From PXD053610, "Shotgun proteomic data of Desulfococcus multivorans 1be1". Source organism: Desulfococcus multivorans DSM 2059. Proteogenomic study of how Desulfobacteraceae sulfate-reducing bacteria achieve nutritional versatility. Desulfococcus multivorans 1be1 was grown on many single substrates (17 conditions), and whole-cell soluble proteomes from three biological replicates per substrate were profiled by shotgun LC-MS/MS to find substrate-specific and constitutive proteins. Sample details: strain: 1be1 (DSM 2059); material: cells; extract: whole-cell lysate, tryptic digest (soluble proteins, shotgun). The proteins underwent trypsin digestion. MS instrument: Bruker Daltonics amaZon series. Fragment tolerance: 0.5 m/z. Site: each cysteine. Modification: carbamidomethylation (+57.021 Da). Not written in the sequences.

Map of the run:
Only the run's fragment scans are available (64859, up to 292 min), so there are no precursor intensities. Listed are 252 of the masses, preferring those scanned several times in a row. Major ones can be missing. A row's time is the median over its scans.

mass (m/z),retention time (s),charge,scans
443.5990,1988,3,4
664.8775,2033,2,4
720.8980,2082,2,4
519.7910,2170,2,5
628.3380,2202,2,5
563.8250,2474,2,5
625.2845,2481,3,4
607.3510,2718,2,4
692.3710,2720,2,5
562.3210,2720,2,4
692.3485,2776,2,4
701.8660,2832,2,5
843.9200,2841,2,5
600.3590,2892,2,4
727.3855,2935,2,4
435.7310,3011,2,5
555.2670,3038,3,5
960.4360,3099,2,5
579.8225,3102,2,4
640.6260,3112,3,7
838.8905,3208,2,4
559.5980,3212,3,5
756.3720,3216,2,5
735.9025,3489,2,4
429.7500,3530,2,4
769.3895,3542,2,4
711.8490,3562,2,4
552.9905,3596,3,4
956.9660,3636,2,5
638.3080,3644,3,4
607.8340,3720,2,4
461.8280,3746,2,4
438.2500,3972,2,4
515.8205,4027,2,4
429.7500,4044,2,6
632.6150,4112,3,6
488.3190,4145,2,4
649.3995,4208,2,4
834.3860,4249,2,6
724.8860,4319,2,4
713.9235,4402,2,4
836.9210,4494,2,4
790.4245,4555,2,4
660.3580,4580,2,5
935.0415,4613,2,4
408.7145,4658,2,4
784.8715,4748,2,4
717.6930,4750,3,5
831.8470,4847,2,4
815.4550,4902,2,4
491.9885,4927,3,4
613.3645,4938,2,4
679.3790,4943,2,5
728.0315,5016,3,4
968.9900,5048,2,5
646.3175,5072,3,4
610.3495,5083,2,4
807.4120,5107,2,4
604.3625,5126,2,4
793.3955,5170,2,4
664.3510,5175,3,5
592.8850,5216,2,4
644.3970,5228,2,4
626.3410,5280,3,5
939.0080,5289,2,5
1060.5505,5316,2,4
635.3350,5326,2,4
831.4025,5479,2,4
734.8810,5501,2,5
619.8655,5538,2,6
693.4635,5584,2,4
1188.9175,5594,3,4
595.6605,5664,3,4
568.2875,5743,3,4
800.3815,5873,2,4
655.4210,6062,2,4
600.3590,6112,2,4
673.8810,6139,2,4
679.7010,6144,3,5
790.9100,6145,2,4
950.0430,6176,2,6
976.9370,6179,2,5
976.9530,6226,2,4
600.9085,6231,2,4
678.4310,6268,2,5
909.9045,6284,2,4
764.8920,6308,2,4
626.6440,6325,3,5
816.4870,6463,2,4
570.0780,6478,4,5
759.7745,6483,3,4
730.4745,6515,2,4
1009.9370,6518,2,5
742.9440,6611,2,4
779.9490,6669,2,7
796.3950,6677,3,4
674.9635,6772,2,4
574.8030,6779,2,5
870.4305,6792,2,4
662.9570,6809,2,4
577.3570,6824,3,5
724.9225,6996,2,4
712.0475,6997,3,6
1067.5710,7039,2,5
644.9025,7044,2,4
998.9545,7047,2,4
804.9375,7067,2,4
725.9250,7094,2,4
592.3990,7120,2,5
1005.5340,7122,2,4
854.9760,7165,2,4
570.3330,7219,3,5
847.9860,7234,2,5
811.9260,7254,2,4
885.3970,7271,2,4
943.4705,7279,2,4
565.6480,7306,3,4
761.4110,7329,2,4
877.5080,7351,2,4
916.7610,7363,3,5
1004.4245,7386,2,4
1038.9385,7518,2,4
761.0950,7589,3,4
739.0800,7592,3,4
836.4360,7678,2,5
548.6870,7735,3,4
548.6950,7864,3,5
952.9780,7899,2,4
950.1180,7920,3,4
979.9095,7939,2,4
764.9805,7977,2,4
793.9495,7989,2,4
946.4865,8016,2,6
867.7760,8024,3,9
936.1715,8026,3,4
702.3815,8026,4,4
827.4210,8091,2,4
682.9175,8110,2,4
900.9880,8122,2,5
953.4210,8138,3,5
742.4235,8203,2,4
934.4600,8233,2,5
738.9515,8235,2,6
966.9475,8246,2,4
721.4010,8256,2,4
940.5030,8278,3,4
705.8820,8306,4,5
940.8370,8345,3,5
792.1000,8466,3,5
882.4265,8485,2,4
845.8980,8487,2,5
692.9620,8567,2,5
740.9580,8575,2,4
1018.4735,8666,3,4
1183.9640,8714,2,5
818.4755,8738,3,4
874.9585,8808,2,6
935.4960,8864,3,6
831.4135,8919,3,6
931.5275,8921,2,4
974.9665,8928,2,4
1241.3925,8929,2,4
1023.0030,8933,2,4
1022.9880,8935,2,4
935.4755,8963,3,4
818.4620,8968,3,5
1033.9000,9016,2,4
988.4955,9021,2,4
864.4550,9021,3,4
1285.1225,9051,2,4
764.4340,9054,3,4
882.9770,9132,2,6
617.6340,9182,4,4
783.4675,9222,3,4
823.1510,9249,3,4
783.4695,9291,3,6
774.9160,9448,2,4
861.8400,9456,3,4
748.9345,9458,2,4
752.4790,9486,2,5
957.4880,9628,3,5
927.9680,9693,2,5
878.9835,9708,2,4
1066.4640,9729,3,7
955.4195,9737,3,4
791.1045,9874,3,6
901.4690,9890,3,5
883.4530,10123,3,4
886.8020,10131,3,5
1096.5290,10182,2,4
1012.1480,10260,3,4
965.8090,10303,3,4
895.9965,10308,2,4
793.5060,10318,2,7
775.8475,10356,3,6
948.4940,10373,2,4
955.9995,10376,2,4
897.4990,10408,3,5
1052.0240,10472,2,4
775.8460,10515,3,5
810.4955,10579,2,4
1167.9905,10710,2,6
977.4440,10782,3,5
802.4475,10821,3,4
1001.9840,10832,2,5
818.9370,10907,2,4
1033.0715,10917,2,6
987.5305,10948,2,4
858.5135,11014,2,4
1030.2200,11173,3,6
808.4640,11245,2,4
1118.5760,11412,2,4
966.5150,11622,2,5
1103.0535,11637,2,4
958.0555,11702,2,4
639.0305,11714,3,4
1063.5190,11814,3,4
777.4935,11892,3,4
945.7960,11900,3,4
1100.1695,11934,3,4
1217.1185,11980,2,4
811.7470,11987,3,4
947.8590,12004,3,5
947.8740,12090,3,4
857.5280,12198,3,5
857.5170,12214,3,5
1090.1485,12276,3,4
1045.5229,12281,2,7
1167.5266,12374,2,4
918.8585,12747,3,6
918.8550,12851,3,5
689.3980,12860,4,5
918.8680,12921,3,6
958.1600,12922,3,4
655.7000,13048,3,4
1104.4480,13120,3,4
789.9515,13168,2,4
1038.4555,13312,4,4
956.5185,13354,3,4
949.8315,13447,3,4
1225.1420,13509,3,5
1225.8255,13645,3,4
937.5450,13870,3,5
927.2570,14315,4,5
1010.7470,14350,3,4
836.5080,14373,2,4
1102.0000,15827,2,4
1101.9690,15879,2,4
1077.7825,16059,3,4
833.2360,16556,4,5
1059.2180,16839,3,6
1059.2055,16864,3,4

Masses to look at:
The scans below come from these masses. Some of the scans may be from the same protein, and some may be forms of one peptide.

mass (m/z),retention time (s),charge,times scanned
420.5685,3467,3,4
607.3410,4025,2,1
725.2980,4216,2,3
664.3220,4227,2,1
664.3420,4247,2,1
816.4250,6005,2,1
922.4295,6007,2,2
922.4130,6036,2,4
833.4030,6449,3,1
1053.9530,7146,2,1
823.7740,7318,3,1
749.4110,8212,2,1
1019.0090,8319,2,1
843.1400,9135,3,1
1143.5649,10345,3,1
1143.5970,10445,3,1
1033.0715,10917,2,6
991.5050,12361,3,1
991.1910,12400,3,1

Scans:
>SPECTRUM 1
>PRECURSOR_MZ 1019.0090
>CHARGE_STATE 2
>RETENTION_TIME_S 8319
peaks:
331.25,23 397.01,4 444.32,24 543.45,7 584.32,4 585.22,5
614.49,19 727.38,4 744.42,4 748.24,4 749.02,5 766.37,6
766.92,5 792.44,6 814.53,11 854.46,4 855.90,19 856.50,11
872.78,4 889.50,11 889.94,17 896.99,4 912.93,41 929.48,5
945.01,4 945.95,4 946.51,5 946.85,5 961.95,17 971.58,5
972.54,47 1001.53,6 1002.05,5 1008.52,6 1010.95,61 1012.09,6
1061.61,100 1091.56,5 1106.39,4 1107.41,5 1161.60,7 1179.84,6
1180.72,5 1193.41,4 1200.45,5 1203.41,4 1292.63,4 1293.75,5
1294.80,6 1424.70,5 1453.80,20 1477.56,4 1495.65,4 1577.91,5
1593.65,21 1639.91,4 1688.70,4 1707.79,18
Candidates:
1. VLDAGQCNDSYSLAVIALK - 99%
Source protein: Hydroxylamine reductase (hcp, S7V4U5)
Peaks accounted for: prec-NH3 2+ 1010.95, y17 2+ 912.93, y4 444.32, y3 331.25, b15 1593.65, y13 1453.80, y16 2+ 855.90, y6 614.49, y8 814.53, y5 543.45, y11-H2O 1161.60, y11 1179.84, y12 1293.75, y11 isotope 1180.72, b6 584.32, b14-NH3 1477.56, b12-H2O 1292.63, b7 744.42

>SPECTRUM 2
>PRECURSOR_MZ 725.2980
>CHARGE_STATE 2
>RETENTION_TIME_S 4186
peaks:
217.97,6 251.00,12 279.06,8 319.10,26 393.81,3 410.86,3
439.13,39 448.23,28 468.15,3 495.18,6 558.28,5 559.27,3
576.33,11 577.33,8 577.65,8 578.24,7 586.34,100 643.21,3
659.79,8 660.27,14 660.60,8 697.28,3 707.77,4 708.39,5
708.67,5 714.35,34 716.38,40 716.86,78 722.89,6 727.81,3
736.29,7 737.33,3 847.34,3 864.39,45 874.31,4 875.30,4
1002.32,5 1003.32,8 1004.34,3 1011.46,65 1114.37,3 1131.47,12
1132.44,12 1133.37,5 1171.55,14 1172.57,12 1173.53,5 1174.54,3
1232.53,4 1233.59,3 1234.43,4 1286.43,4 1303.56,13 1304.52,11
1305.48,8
Candidates:
1. MFCFQCQETAK - 95%
Source protein: Hydroxylamine reductase (hcp, S7V4U5)
Peaks accounted for: y9 2+ or b4 586.34, y8 1011.46, y7 864.39, prec-H2O 2+ 716.38, b3 439.13, b5 714.35, y4 448.23, y3 319.10, y10 2+ 660.27, y9 1171.55, b10 1303.56, b8 1131.47, y9 isotope 1172.57, a2 251.00, b10 isotope 1304.52, y5 576.33, b2 279.06, y6 736.29, b7 1002.32, b9 1232.53, b6 874.31, b10-NH3 1286.43, b8-NH3 1114.37, y6 isotope 737.33, y7-NH3 847.34, b9 isotope 1233.59, b5-NH3 697.28

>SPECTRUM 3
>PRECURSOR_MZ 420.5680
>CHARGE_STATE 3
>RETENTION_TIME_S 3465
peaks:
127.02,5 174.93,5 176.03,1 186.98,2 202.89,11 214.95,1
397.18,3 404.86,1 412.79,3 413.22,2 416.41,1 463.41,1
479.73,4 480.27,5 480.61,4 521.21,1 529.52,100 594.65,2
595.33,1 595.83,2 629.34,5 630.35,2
Candidates:
1. SDVLRDALSKR - 85%
Source protein: CRISPR-associated RAMP protein, Cmr6 family (dsmv_0845, S7T9L2)
Peaks accounted for: y9 2+ 529.52, b2 202.89, y8 2+ 480.27, b4-H2O 397.18

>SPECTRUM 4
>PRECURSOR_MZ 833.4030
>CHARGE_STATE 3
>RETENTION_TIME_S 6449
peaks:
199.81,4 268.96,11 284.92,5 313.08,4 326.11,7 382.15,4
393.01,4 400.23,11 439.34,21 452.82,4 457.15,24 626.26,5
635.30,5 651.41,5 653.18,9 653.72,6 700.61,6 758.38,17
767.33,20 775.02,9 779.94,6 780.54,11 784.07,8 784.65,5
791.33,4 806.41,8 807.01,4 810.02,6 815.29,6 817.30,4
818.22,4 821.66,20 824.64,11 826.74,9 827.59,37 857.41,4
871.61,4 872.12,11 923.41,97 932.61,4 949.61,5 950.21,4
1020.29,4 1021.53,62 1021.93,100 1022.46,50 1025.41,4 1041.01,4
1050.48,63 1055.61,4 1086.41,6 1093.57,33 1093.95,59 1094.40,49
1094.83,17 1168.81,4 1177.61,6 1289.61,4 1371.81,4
Candidates:
1. AGALSGPVPDCAAWSAADKQAVIDK - 90%
Source protein: Hydroxylamine reductase (hcp, S7V4U5)
Peaks accounted for: y19 2+ 1021.93, y17 2+ 923.41, y20 2+ 1050.48, y21 2+ 1093.95, prec-H2O 3+ 827.59, b6 457.15, y22 3+ 767.33, b5 400.23, b8 653.18, b8-H2O 635.30, b4 313.08, b11 1025.41, y15 2+ 817.30, y20-H2O 2+ 1041.01, b5-H2O 382.15

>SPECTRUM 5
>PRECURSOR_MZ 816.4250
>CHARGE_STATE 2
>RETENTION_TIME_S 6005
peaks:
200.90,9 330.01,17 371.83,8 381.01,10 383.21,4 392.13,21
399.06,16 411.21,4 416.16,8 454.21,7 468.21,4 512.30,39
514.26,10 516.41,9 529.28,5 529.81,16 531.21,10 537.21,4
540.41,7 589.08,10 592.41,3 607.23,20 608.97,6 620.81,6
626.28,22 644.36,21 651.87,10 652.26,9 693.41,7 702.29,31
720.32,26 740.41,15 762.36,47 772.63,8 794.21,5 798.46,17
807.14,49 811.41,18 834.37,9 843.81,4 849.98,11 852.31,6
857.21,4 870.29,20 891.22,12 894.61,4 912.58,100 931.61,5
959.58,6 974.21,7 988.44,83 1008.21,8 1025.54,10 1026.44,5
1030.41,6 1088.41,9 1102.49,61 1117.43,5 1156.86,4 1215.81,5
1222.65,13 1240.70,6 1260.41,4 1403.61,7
Candidates:
1. EFAQMIPAAATEGPAK - 25%
Source protein: Short-chain dehydrogenase/reductase SDR (dsmv_2682, S7TRM7), if the peptide is right
Peaks accounted for: y10 912.58, prec-H2O 2+ 807.14, b6-H2O 702.29, b6 720.32, b5 607.23, b8-H2O 870.29, y9-NH3 798.46, b3-H2O 330.01, b5-H2O 589.08, y11 1025.54, b9 959.58, b10 1030.41, y11 isotope 1026.44, b12 1260.41, y10-H2O 894.61

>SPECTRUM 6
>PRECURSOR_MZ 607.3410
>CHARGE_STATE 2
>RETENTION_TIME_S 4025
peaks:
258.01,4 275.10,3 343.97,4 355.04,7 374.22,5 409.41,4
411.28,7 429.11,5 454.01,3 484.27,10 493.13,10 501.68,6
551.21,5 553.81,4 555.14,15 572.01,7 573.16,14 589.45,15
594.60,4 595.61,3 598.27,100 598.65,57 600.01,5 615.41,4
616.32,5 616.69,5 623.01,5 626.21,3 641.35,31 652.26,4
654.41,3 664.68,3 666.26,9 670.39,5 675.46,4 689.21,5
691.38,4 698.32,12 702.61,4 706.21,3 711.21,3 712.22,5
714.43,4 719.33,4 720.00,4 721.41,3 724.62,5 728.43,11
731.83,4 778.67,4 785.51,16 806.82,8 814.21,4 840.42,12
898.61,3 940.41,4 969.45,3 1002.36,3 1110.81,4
Candidates:
1. IDSIGSPGLVQK - 99%
Source protein: Large ribosomal subunit protein bL21 (rplU, S7ULS9)
Peaks accounted for: prec-H2O 2+ 598.27, y6 641.35, y8 785.51, b6-H2O 555.14, b6 573.16, b9 840.42, y7 728.43, y10 2+ 493.13, y10-H2O 2+ 484.27, b4-H2O 411.28, y3 374.22, b7 670.39, b7-H2O 652.26, y9 898.61, y2 275.10

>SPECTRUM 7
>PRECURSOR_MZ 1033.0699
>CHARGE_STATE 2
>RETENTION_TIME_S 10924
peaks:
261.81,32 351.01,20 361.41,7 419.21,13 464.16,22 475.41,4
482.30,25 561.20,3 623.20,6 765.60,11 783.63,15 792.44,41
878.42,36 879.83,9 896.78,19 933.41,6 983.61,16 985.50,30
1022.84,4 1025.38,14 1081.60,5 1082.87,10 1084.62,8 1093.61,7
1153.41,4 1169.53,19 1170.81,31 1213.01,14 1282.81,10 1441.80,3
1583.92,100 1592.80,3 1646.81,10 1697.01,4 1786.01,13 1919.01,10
Candidates:
1. LGPTLPGFLSPNVAQVLVDK - 90%
Source protein: Hydroxylamine reductase (hcp, S7V4U5)
Peaks accounted for: y15 1583.92, y15 2+ 792.44, b9-H2O 878.42, y2 261.81, y9 985.50, b5 482.30, b5-H2O 464.16, b4-H2O 351.01, b9 896.78, y11 1169.53, b10 983.61, b8 or y15-H2O 2+ 783.63, b18-H2O 1786.01, b8-H2O 765.60, b19 1919.01, y12 1282.81, y10 1082.87, y3 361.41, y16 1697.01, b6-H2O 561.20

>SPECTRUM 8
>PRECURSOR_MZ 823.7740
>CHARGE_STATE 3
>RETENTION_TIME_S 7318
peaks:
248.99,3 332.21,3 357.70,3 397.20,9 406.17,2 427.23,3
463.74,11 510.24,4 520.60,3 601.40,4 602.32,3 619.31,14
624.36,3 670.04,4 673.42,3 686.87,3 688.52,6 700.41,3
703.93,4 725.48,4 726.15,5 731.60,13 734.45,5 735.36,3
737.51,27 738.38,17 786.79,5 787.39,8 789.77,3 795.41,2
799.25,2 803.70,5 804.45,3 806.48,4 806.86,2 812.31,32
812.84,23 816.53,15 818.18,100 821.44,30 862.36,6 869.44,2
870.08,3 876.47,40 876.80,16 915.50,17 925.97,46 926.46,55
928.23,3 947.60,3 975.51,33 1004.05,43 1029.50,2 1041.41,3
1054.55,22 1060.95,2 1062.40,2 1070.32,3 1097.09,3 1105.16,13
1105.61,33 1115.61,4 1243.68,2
Candidates:
1. LFTTGVVNYVGAAHIPDRPEGGAK - 99%
Source protein: Hydroxylamine reductase (hcp, S7V4U5)
Peaks accounted for: prec-H2O 3+ 818.18, y9 926.46, y18 2+ 925.97, y20 2+ 1004.05, y17 2+ 876.47, y19 2+ 975.51, b16 2+ 821.44, y22 3+ or y15 2+ 737.51, y21 2+ 1054.55, b6 619.31, y22 2+ 1105.16, y9 2+ 463.74, y14 2+ 688.52, b6-H2O 601.40, y12 2+ 624.36, y4 332.21, b7-H2O 700.41, y7 2+ 357.70

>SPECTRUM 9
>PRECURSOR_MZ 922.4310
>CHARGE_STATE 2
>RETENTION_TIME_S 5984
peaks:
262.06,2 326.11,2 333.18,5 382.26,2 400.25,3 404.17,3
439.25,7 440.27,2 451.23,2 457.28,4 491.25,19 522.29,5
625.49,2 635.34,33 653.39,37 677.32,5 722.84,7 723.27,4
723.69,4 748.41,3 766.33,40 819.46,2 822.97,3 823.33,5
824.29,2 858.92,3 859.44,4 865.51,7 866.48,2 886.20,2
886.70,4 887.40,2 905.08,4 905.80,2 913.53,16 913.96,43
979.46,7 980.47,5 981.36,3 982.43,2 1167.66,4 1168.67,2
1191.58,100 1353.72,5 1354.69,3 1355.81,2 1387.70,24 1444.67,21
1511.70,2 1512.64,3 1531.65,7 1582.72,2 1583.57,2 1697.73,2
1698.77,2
Against scan 4, the neutral mass is about 654.34 Da lighter. Recurring here: that scan's b5, b6 and b8. Shifted by that mass, divided by the ion's charge: that scan's y20 2+ to 722.84 (y14 2+ here), y21 2+ to 766.33 (y15 2+ here).
Candidates:
1. AGALSGPVPDCAAWSAADK - 99%
Source protein: Hydroxylamine reductase (hcp, S7V4U5)
Peaks accounted for: y11 1191.58, y15 2+ 766.33, b8 653.39, b8-H2O 635.34, y13 1387.70, y14 1444.67, y5 491.25, prec-H2O 2+ 913.53, y15 1531.65, b6-H2O 439.25, y9 979.46, y14 2+ 722.84, b10 865.51, y3 333.18, y9 isotope 980.47, y6 677.32, b14 1353.72, b6 457.28, b13 1167.66, b14 isotope 1354.69, y16 2+ 822.97, b5 400.25, y4 404.17, y7 748.41, b13 isotope 1168.67, y2 262.06, b16 1511.70, b17 1582.72, y17-NH3 1698.77, b10 isotope 866.48, y8 819.46, b5-H2O 382.26, b17 isotope 1583.57

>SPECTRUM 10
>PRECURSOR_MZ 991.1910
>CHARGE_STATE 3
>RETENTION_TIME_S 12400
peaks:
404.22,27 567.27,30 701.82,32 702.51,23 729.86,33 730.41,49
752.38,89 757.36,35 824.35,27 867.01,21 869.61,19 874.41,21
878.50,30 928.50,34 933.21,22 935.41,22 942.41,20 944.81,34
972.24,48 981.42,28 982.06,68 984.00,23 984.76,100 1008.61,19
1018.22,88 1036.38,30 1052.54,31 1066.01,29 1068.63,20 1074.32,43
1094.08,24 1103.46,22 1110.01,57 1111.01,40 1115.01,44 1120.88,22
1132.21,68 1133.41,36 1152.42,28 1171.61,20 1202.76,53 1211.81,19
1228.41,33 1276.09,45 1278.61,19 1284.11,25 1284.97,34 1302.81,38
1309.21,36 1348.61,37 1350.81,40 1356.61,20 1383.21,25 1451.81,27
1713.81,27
Candidates:
1. LKEVFGLSDINELPISYDIAWYEQK via the M+1 peak - 80%
2. LKEVFGLSDIN[+0.9840]ELPISYDIAWYEQK - 10%
Source protein: Hydroxylamine reductase (hcp, S7V4U5)
Peaks accounted for, assuming the first: prec-H2O 3+ 984.76, b20 2+ 1110.01, b21 2+ 1202.76, b19 2+ 1074.32, y10 1302.81, b23 2+ 1348.61, y12 2+ 757.36, b13 2+ 729.86, y8 1052.54, y4 567.27, y3 404.22, y6 824.35, b22 2+ 1284.11, y15 2+ 935.41, b8 874.41, y23-NH3 2+ or y23-H2O 2+ 1356.61, b16-H2O 2+ or y14-NH3 2+ 869.61, b18-H2O 2+ 1008.61

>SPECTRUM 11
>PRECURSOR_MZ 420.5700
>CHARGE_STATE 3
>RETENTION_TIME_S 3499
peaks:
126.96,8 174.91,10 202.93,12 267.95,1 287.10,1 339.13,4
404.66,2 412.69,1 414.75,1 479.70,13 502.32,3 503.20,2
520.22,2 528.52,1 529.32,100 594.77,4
Candidates:
1. SDVLRDALSKR - 99%
Source protein: CRISPR-associated RAMP protein, Cmr6 family (dsmv_0845, S7T9L2)
Peaks accounted for: y9 2+ 529.32, y8 2+ or b9 2+ 479.70, b2 202.93, y1 or a2 174.91, y9-H2O 2+ 520.22

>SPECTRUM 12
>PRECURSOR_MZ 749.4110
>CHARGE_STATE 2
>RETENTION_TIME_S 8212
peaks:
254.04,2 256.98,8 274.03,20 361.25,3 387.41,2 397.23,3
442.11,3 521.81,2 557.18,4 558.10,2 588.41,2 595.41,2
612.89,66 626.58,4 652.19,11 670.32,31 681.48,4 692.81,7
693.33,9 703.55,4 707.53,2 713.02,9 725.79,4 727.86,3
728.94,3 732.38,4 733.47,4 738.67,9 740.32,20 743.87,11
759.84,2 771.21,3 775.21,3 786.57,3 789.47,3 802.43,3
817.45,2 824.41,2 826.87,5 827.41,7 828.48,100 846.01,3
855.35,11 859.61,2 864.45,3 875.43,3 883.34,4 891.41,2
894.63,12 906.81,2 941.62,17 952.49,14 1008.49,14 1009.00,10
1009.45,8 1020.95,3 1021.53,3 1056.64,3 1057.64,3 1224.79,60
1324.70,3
Candidates:
1. ICPADIPVNMLVR - 99%
Source protein: 4Fe-4S ferredoxin, iron-sulpur binding domain-containing protein (dsmv_3396, S7UK50)
Peaks accounted for: y7 828.48, y11 2+ 612.89, y11 1224.79, b6 670.32, prec-H2O 2+ 740.32, b2 274.03, y8 941.62, a9 952.49, b6-H2O 652.19, y12 2+ 693.33, y2-NH3 or b2-NH3 256.98, b5 557.18, y9 1056.64, b4 442.11, y3 387.41

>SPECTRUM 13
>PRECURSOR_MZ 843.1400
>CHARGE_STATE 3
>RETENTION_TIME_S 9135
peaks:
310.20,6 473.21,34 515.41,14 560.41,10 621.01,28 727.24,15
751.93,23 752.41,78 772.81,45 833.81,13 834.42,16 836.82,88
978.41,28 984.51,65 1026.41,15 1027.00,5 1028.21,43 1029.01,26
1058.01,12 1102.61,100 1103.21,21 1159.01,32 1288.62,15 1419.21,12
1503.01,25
Candidates:
1. VLLFSDGENVTIGRPVLEDVQVK - 90%
Source protein: Large ribosomal subunit protein bL21 (rplU, S7ULS9)
Peaks accounted for: y18 2+ 984.51, y21 3+ 772.81, y19 2+ or b19 2+ 1028.21, y4 or b4 473.21, y15 2+ 834.42, b12 1288.62, y13 2+ 727.24, y9 1026.41, b5 560.41

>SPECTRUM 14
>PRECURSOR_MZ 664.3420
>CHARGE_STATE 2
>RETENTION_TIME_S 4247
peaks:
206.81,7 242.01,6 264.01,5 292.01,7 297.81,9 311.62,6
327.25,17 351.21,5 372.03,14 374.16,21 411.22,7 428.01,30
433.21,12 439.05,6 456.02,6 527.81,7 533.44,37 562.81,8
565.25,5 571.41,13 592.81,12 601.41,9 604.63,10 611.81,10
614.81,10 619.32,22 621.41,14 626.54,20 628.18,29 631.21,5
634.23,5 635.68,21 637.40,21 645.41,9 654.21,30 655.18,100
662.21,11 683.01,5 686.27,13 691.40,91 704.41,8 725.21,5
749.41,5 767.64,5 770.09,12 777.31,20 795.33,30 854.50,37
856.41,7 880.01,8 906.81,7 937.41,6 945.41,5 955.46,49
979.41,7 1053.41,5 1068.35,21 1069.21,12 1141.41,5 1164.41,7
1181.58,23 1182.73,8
Candidates:
1. GESVTYGTCIIK - 99%
Source protein: Tungstate ABC transporter binding protein WtpA (dsmv_1225, S7V930)
Peaks accounted for: prec-H2O 2+ 655.18, y6 691.40, y8 955.46, y7 854.50, y4 533.44, b8 795.33, y7 2+ 428.01, b11 1181.58, b6-H2O 619.32, b6 637.40, b10 1068.35, b8-H2O 777.31, y10 2+ 571.41, b10 isotope 1069.21, b11 isotope 1182.73, y9 2+ 527.81, y5 634.23

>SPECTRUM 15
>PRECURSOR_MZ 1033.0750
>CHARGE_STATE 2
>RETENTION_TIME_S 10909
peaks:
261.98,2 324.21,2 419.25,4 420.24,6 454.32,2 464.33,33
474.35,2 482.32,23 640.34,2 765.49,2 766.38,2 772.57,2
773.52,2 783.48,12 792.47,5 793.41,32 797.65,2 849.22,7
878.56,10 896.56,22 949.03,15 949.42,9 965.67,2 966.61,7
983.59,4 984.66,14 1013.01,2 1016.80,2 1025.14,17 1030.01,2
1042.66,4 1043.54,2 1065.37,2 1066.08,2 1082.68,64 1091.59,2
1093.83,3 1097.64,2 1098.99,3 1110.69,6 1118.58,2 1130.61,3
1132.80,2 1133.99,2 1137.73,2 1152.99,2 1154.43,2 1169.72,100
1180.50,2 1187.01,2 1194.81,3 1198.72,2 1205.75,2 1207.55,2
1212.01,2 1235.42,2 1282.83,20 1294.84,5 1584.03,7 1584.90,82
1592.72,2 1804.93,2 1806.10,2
Same precursor as scan 7 and at about the same time. Recurring here: that scan's b5, b9, b10, y10, y11, y12, y15 and y15 2+.
Candidates:
1. LGPTLPGFLSPNVAQVLVDK - 90%
Source protein: Hydroxylamine reductase (hcp, S7V4U5)
Peaks accounted for: y11 1169.72, y10 1082.68, b5-H2O 464.33, b5 482.32, b9 896.56, y12 1282.83, b8 783.48, b9-H2O 878.56, y15 1584.03, y16 2+ 849.22, b10-NH3 966.61, y15 2+ 792.47, b10 983.59, b12 1194.81, b8-H2O 765.49, y7 772.57, a5 454.32, b10-H2O 965.67, y4 474.35

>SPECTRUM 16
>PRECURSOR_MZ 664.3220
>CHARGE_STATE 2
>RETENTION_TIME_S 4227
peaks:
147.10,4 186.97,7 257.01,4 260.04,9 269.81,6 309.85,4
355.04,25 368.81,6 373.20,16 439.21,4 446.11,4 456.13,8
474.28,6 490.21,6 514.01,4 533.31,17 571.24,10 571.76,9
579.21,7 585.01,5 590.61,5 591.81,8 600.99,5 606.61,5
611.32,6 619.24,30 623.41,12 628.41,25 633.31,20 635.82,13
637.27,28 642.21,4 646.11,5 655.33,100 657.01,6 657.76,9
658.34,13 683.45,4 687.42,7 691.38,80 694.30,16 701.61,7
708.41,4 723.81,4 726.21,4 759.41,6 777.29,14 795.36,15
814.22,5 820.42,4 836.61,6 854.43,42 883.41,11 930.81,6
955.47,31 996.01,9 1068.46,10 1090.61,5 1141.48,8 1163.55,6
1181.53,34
The same precursor as scan 14 and at about the same time. The peaks in common include scan 14's b8, b10, b11, y4, y6, y7, y8 and y10 2+.
Candidates:
1. GESVTYGTCIIK - 99%
Source protein: Tungstate ABC transporter binding protein WtpA (dsmv_1225, S7V930)
Peaks accounted for: prec-H2O 2+ 655.33, y6 691.38, y7 854.43, b11 1181.53, y8 955.47, b6-H2O 619.24, b6 637.27, b4-H2O 355.04, y4 533.31, b4 or y3 373.20, b7 694.30, b8 795.36, b8-H2O 777.29, y11 2+ 635.82, b10 1068.46, y10 2+ 571.24, y2 260.04, b5-H2O 456.13, b2 186.97, b11-H2O 1163.55, b5 474.28, y1 147.10

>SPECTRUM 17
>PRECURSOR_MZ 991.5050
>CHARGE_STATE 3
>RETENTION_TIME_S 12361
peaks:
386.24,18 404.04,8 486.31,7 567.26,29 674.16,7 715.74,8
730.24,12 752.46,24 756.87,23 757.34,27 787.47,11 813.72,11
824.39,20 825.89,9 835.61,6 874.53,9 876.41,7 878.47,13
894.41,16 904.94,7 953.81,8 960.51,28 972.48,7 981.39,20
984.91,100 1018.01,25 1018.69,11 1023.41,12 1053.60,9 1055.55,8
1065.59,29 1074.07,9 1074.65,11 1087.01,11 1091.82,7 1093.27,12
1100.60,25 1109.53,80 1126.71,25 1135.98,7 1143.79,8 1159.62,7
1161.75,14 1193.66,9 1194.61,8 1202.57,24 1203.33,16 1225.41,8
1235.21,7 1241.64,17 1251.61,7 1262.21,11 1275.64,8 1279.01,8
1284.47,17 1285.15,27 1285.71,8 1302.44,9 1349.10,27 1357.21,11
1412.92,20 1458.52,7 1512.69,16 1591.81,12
Candidates:
1. LKEVFGLSDIN[+0.9840]ELPISYDIAWYEQK via the M+1 peak - 65%
2. LKEVFGLSDINELPISYDIAWYEQK via the M+2 peak - 20%
Source protein: Hydroxylamine reductase (hcp, S7V4U5)
Peaks accounted for, assuming the first: prec-H2O 3+ 984.91, b19-H2O 2+ 1065.59, y4 567.26, b17 2+ 960.51, b23 2+ 1349.10, y12 2+ 757.34, b22 2+ 1285.15, b18 2+ 1018.01, y6 824.39, y3-H2O 386.24, y12 1512.69, y18 2+ 1093.27, b13 2+ 730.24, b7 787.47, b19 2+ or a10 1074.65, y13 2+ 813.72, b8 874.53, y10 1302.44, y24 3+ 953.81, b22-H2O 2+ 1275.64, y3 404.04, y21 2+ 1251.61, b9-NH3 972.48, b15 2+ 835.61

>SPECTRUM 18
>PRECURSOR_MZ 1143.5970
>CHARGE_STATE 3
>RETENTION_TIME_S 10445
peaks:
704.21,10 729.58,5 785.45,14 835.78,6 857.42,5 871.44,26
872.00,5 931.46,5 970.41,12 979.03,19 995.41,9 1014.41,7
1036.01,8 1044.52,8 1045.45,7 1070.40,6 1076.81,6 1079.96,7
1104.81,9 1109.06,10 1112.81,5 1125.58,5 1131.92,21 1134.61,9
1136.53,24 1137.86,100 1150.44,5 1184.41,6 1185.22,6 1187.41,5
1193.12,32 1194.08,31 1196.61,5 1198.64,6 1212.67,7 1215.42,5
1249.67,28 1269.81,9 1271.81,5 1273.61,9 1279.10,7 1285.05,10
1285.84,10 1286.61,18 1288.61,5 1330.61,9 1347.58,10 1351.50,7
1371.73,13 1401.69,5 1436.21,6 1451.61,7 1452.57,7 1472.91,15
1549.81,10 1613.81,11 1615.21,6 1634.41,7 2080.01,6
Candidates:
1. AGDIAVTTMALLDEANTATYGHPEISQVNIGAGK - 90%
Source protein: Hydroxylamine reductase (hcp, S7V4U5)
Peaks accounted for: prec-H2O 3+ 1137.86, y23 2+ 1193.12, y24 2+ 1249.67, y17 2+ 871.44, y22 2+ 1136.53, y19 2+ 979.03, b15 1472.91, y15 2+ 785.45, y19-H2O 2+ or y19-NH3 2+ 970.41, b22 2+ 1109.06, y25 2+ 1285.05, y14 2+ 704.21, b25-H2O 2+ 1269.81, b11 1044.52, y28 2+ 1451.61, y20 2+ 1014.41, y12 1212.67, b11 isotope 1045.45, b21 2080.01, b14 1401.69, y25 3+ 857.42, b10 931.46, b8 729.58

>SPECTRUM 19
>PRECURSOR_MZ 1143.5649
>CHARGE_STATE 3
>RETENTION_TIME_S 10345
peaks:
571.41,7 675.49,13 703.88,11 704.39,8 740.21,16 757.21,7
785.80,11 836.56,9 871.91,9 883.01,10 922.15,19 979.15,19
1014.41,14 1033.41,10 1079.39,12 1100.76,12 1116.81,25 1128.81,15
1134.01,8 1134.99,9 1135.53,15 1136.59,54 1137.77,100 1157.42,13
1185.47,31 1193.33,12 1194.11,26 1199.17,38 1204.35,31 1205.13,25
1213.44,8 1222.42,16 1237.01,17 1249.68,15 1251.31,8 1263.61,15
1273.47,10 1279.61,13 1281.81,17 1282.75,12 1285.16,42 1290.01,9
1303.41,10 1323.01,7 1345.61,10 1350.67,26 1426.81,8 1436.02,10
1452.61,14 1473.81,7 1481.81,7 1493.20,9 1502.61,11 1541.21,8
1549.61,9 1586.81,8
Same precursor as scan 18, but 2 min earlier. Shared peaks include that scan's y14 2+, y17 2+, y19 2+, y20 2+, y22 2+, y23 2+, y24 2+ and y25 2+.
Candidates:
1. AGDIAVTTMALLDEANTATYGHPEISQVNIGAGK - 99%
Source protein: Hydroxylamine reductase (hcp, S7V4U5)
Peaks accounted for: prec-H2O 3+ 1137.77, y22 2+ 1136.59, y25 2+ 1285.16, y26 2+ 1350.67, y18 2+ 922.15, y19 2+ 979.15, b24 2+ 1222.42, y24 2+ 1249.68, y20 2+ 1014.41, b23 2+ or b12 1157.42, y13 2+ 675.49, y23 2+ 1193.33, y21 2+ 1079.39, y14 2+ 703.88, b28 2+ 1436.02, b30 2+ 1549.61, y17 2+ 871.91, b28-H2O 2+ 1426.81, b16 1586.81

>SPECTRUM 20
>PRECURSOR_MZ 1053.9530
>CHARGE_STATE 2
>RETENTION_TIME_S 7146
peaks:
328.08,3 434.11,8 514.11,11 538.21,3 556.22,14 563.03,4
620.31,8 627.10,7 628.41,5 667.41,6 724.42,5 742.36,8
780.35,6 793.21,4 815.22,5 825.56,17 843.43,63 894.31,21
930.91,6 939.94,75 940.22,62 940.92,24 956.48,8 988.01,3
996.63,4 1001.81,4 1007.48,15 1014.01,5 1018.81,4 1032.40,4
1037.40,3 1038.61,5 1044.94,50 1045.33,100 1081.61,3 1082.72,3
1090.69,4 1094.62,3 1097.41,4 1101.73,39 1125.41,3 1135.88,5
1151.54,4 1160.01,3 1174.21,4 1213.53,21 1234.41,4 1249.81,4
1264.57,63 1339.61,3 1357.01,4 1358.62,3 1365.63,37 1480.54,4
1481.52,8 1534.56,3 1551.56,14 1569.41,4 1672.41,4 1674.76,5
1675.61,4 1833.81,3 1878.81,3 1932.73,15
Candidates:
1. DIPMVADTPCINCGECVR - 99%
Source protein: 4Fe-4S ferredoxin, iron-sulpur binding domain-containing protein (dsmv_3396, S7UK50)
Peaks accounted for: prec-H2O 2+ 1045.33, y16 2+ 939.94, b8 843.43, y10 1264.57, y11 1365.63, y7 894.31, b11 1213.53, b8-H2O 825.56, y8 1007.48, b17 1932.73, y13 1551.56, b5 556.22, y5 620.31, y3 434.11, b7 742.36, y6 780.35, b7-H2O 724.42, y12 1480.54, y17 2+ 996.63, y13-NH3 1534.56, b16 1833.81, y16 1878.81, b5-H2O 538.21

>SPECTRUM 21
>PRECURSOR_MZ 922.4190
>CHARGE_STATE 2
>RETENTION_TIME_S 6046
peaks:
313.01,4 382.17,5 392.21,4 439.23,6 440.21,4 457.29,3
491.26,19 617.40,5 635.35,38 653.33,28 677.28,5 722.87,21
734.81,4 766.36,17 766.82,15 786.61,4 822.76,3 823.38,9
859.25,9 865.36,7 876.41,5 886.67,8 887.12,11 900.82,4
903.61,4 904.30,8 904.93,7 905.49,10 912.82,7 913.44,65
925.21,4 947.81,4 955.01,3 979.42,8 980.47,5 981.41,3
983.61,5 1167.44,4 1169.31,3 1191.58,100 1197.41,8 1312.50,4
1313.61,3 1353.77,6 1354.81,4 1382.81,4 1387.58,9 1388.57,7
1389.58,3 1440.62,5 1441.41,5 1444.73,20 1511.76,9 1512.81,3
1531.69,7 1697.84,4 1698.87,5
The same precursor as scan 9. Recurring here: that scan's y9, y11, y13, y14, y14 2+, y15, y15 2+ and y16 2+.
Candidates:
1. AGALSGPVPDCAAWSAADK - 99%
Source protein: Hydroxylamine reductase (hcp, S7V4U5)
Peaks accounted for: y11 1191.58, prec-H2O 2+ 913.44, b8-H2O 635.35, b8 653.33, y14 2+ 722.87, y14 1444.73, y5 491.26, y15 2+ 766.36, y18 2+ 887.12, y13 1387.58, y16 2+ 823.38, b16 1511.76, y9 979.42, b10 865.36, y13 isotope 1388.57, y15 1531.69, b6-H2O 439.23, b14 1353.77, y17-NH3 1698.87, y9 isotope 980.47, b5-H2O 382.17, y6 677.28, b15 1440.62, b13 1167.44, b14 isotope 1354.81, b4 313.01, b6 457.29, b16 isotope 1512.81

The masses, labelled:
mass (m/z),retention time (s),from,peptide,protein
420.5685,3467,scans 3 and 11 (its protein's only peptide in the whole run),SDVLRDALSKR,"CRISPR-associated RAMP protein, Cmr6 family (S7T9L2) (rests on one peptide)"
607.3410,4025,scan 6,IDSIGSPGLVQK,rplU
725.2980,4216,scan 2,MFCFQCQETAK,hcp
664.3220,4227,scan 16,GESVTYGTCIIK,Tungstate ABC transporter binding protein WtpA (S7V930)
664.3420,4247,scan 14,GESVTYGTCIIK,Tungstate ABC transporter binding protein WtpA (S7V930)
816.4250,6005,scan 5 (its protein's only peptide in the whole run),EFAQMIPAAATEGPAK (only a guess),"Short-chain dehydrogenase/reductase SDR (S7TRM7), if the peptide is right (rests on one peptide)"
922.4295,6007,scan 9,AGALSGPVPDCAAWSAADK,hcp
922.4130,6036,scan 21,AGALSGPVPDCAAWSAADK,hcp
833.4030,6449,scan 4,AGALSGPVPDCAAWSAADKQAVIDK,hcp
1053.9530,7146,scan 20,DIPMVADTPCINCGECVR,"4Fe-4S ferredoxin, iron-sulpur binding domain-containing protein (S7UK50)"
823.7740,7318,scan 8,LFTTGVVNYVGAAHIPDRPEGGAK,hcp
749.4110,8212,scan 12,ICPADIPVNMLVR,"4Fe-4S ferredoxin, iron-sulpur binding domain-containing protein (S7UK50)"
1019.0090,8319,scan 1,VLDAGQCNDSYSLAVIALK,hcp
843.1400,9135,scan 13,VLLFSDGENVTIGRPVLEDVQVK,rplU
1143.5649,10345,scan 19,AGDIAVTTMALLDEANTATYGHPEISQVNIGAGK,hcp
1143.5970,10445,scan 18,AGDIAVTTMALLDEANTATYGHPEISQVNIGAGK,hcp
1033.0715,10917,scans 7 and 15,LGPTLPGFLSPNVAQVLVDK,hcp
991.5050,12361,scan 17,LKEVFGLSDIN[+0.9840]ELPISYDIAWYEQK via the M+1 peak (uncertain),hcp
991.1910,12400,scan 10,LKEVFGLSDINELPISYDIAWYEQK via the M+1 peak (uncertain),hcp

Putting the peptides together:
- Scans 1, 2, 4, 7, 8, 9, 10, 15, 17, 18, 19 and 21: 8 peptides of Hydroxylamine reductase (hcp, S7V4U5). These scans cover residues 1-11, 98-122, 196-229, 320-343, 447-490 and 508-527 of its 547 residues.
- Scans 6 and 13: 2 peptides of Large ribosomal subunit protein bL21 (rplU, S7ULS9). These scans cover residues 38-60 and 98-109 of its 116 residues.
- Scans 12 and 20: 2 peptides of 4Fe-4S ferredoxin, iron-sulpur binding domain-containing protein (dsmv_3396, S7UK50). These scans cover residues 343-373 of its 431 residues.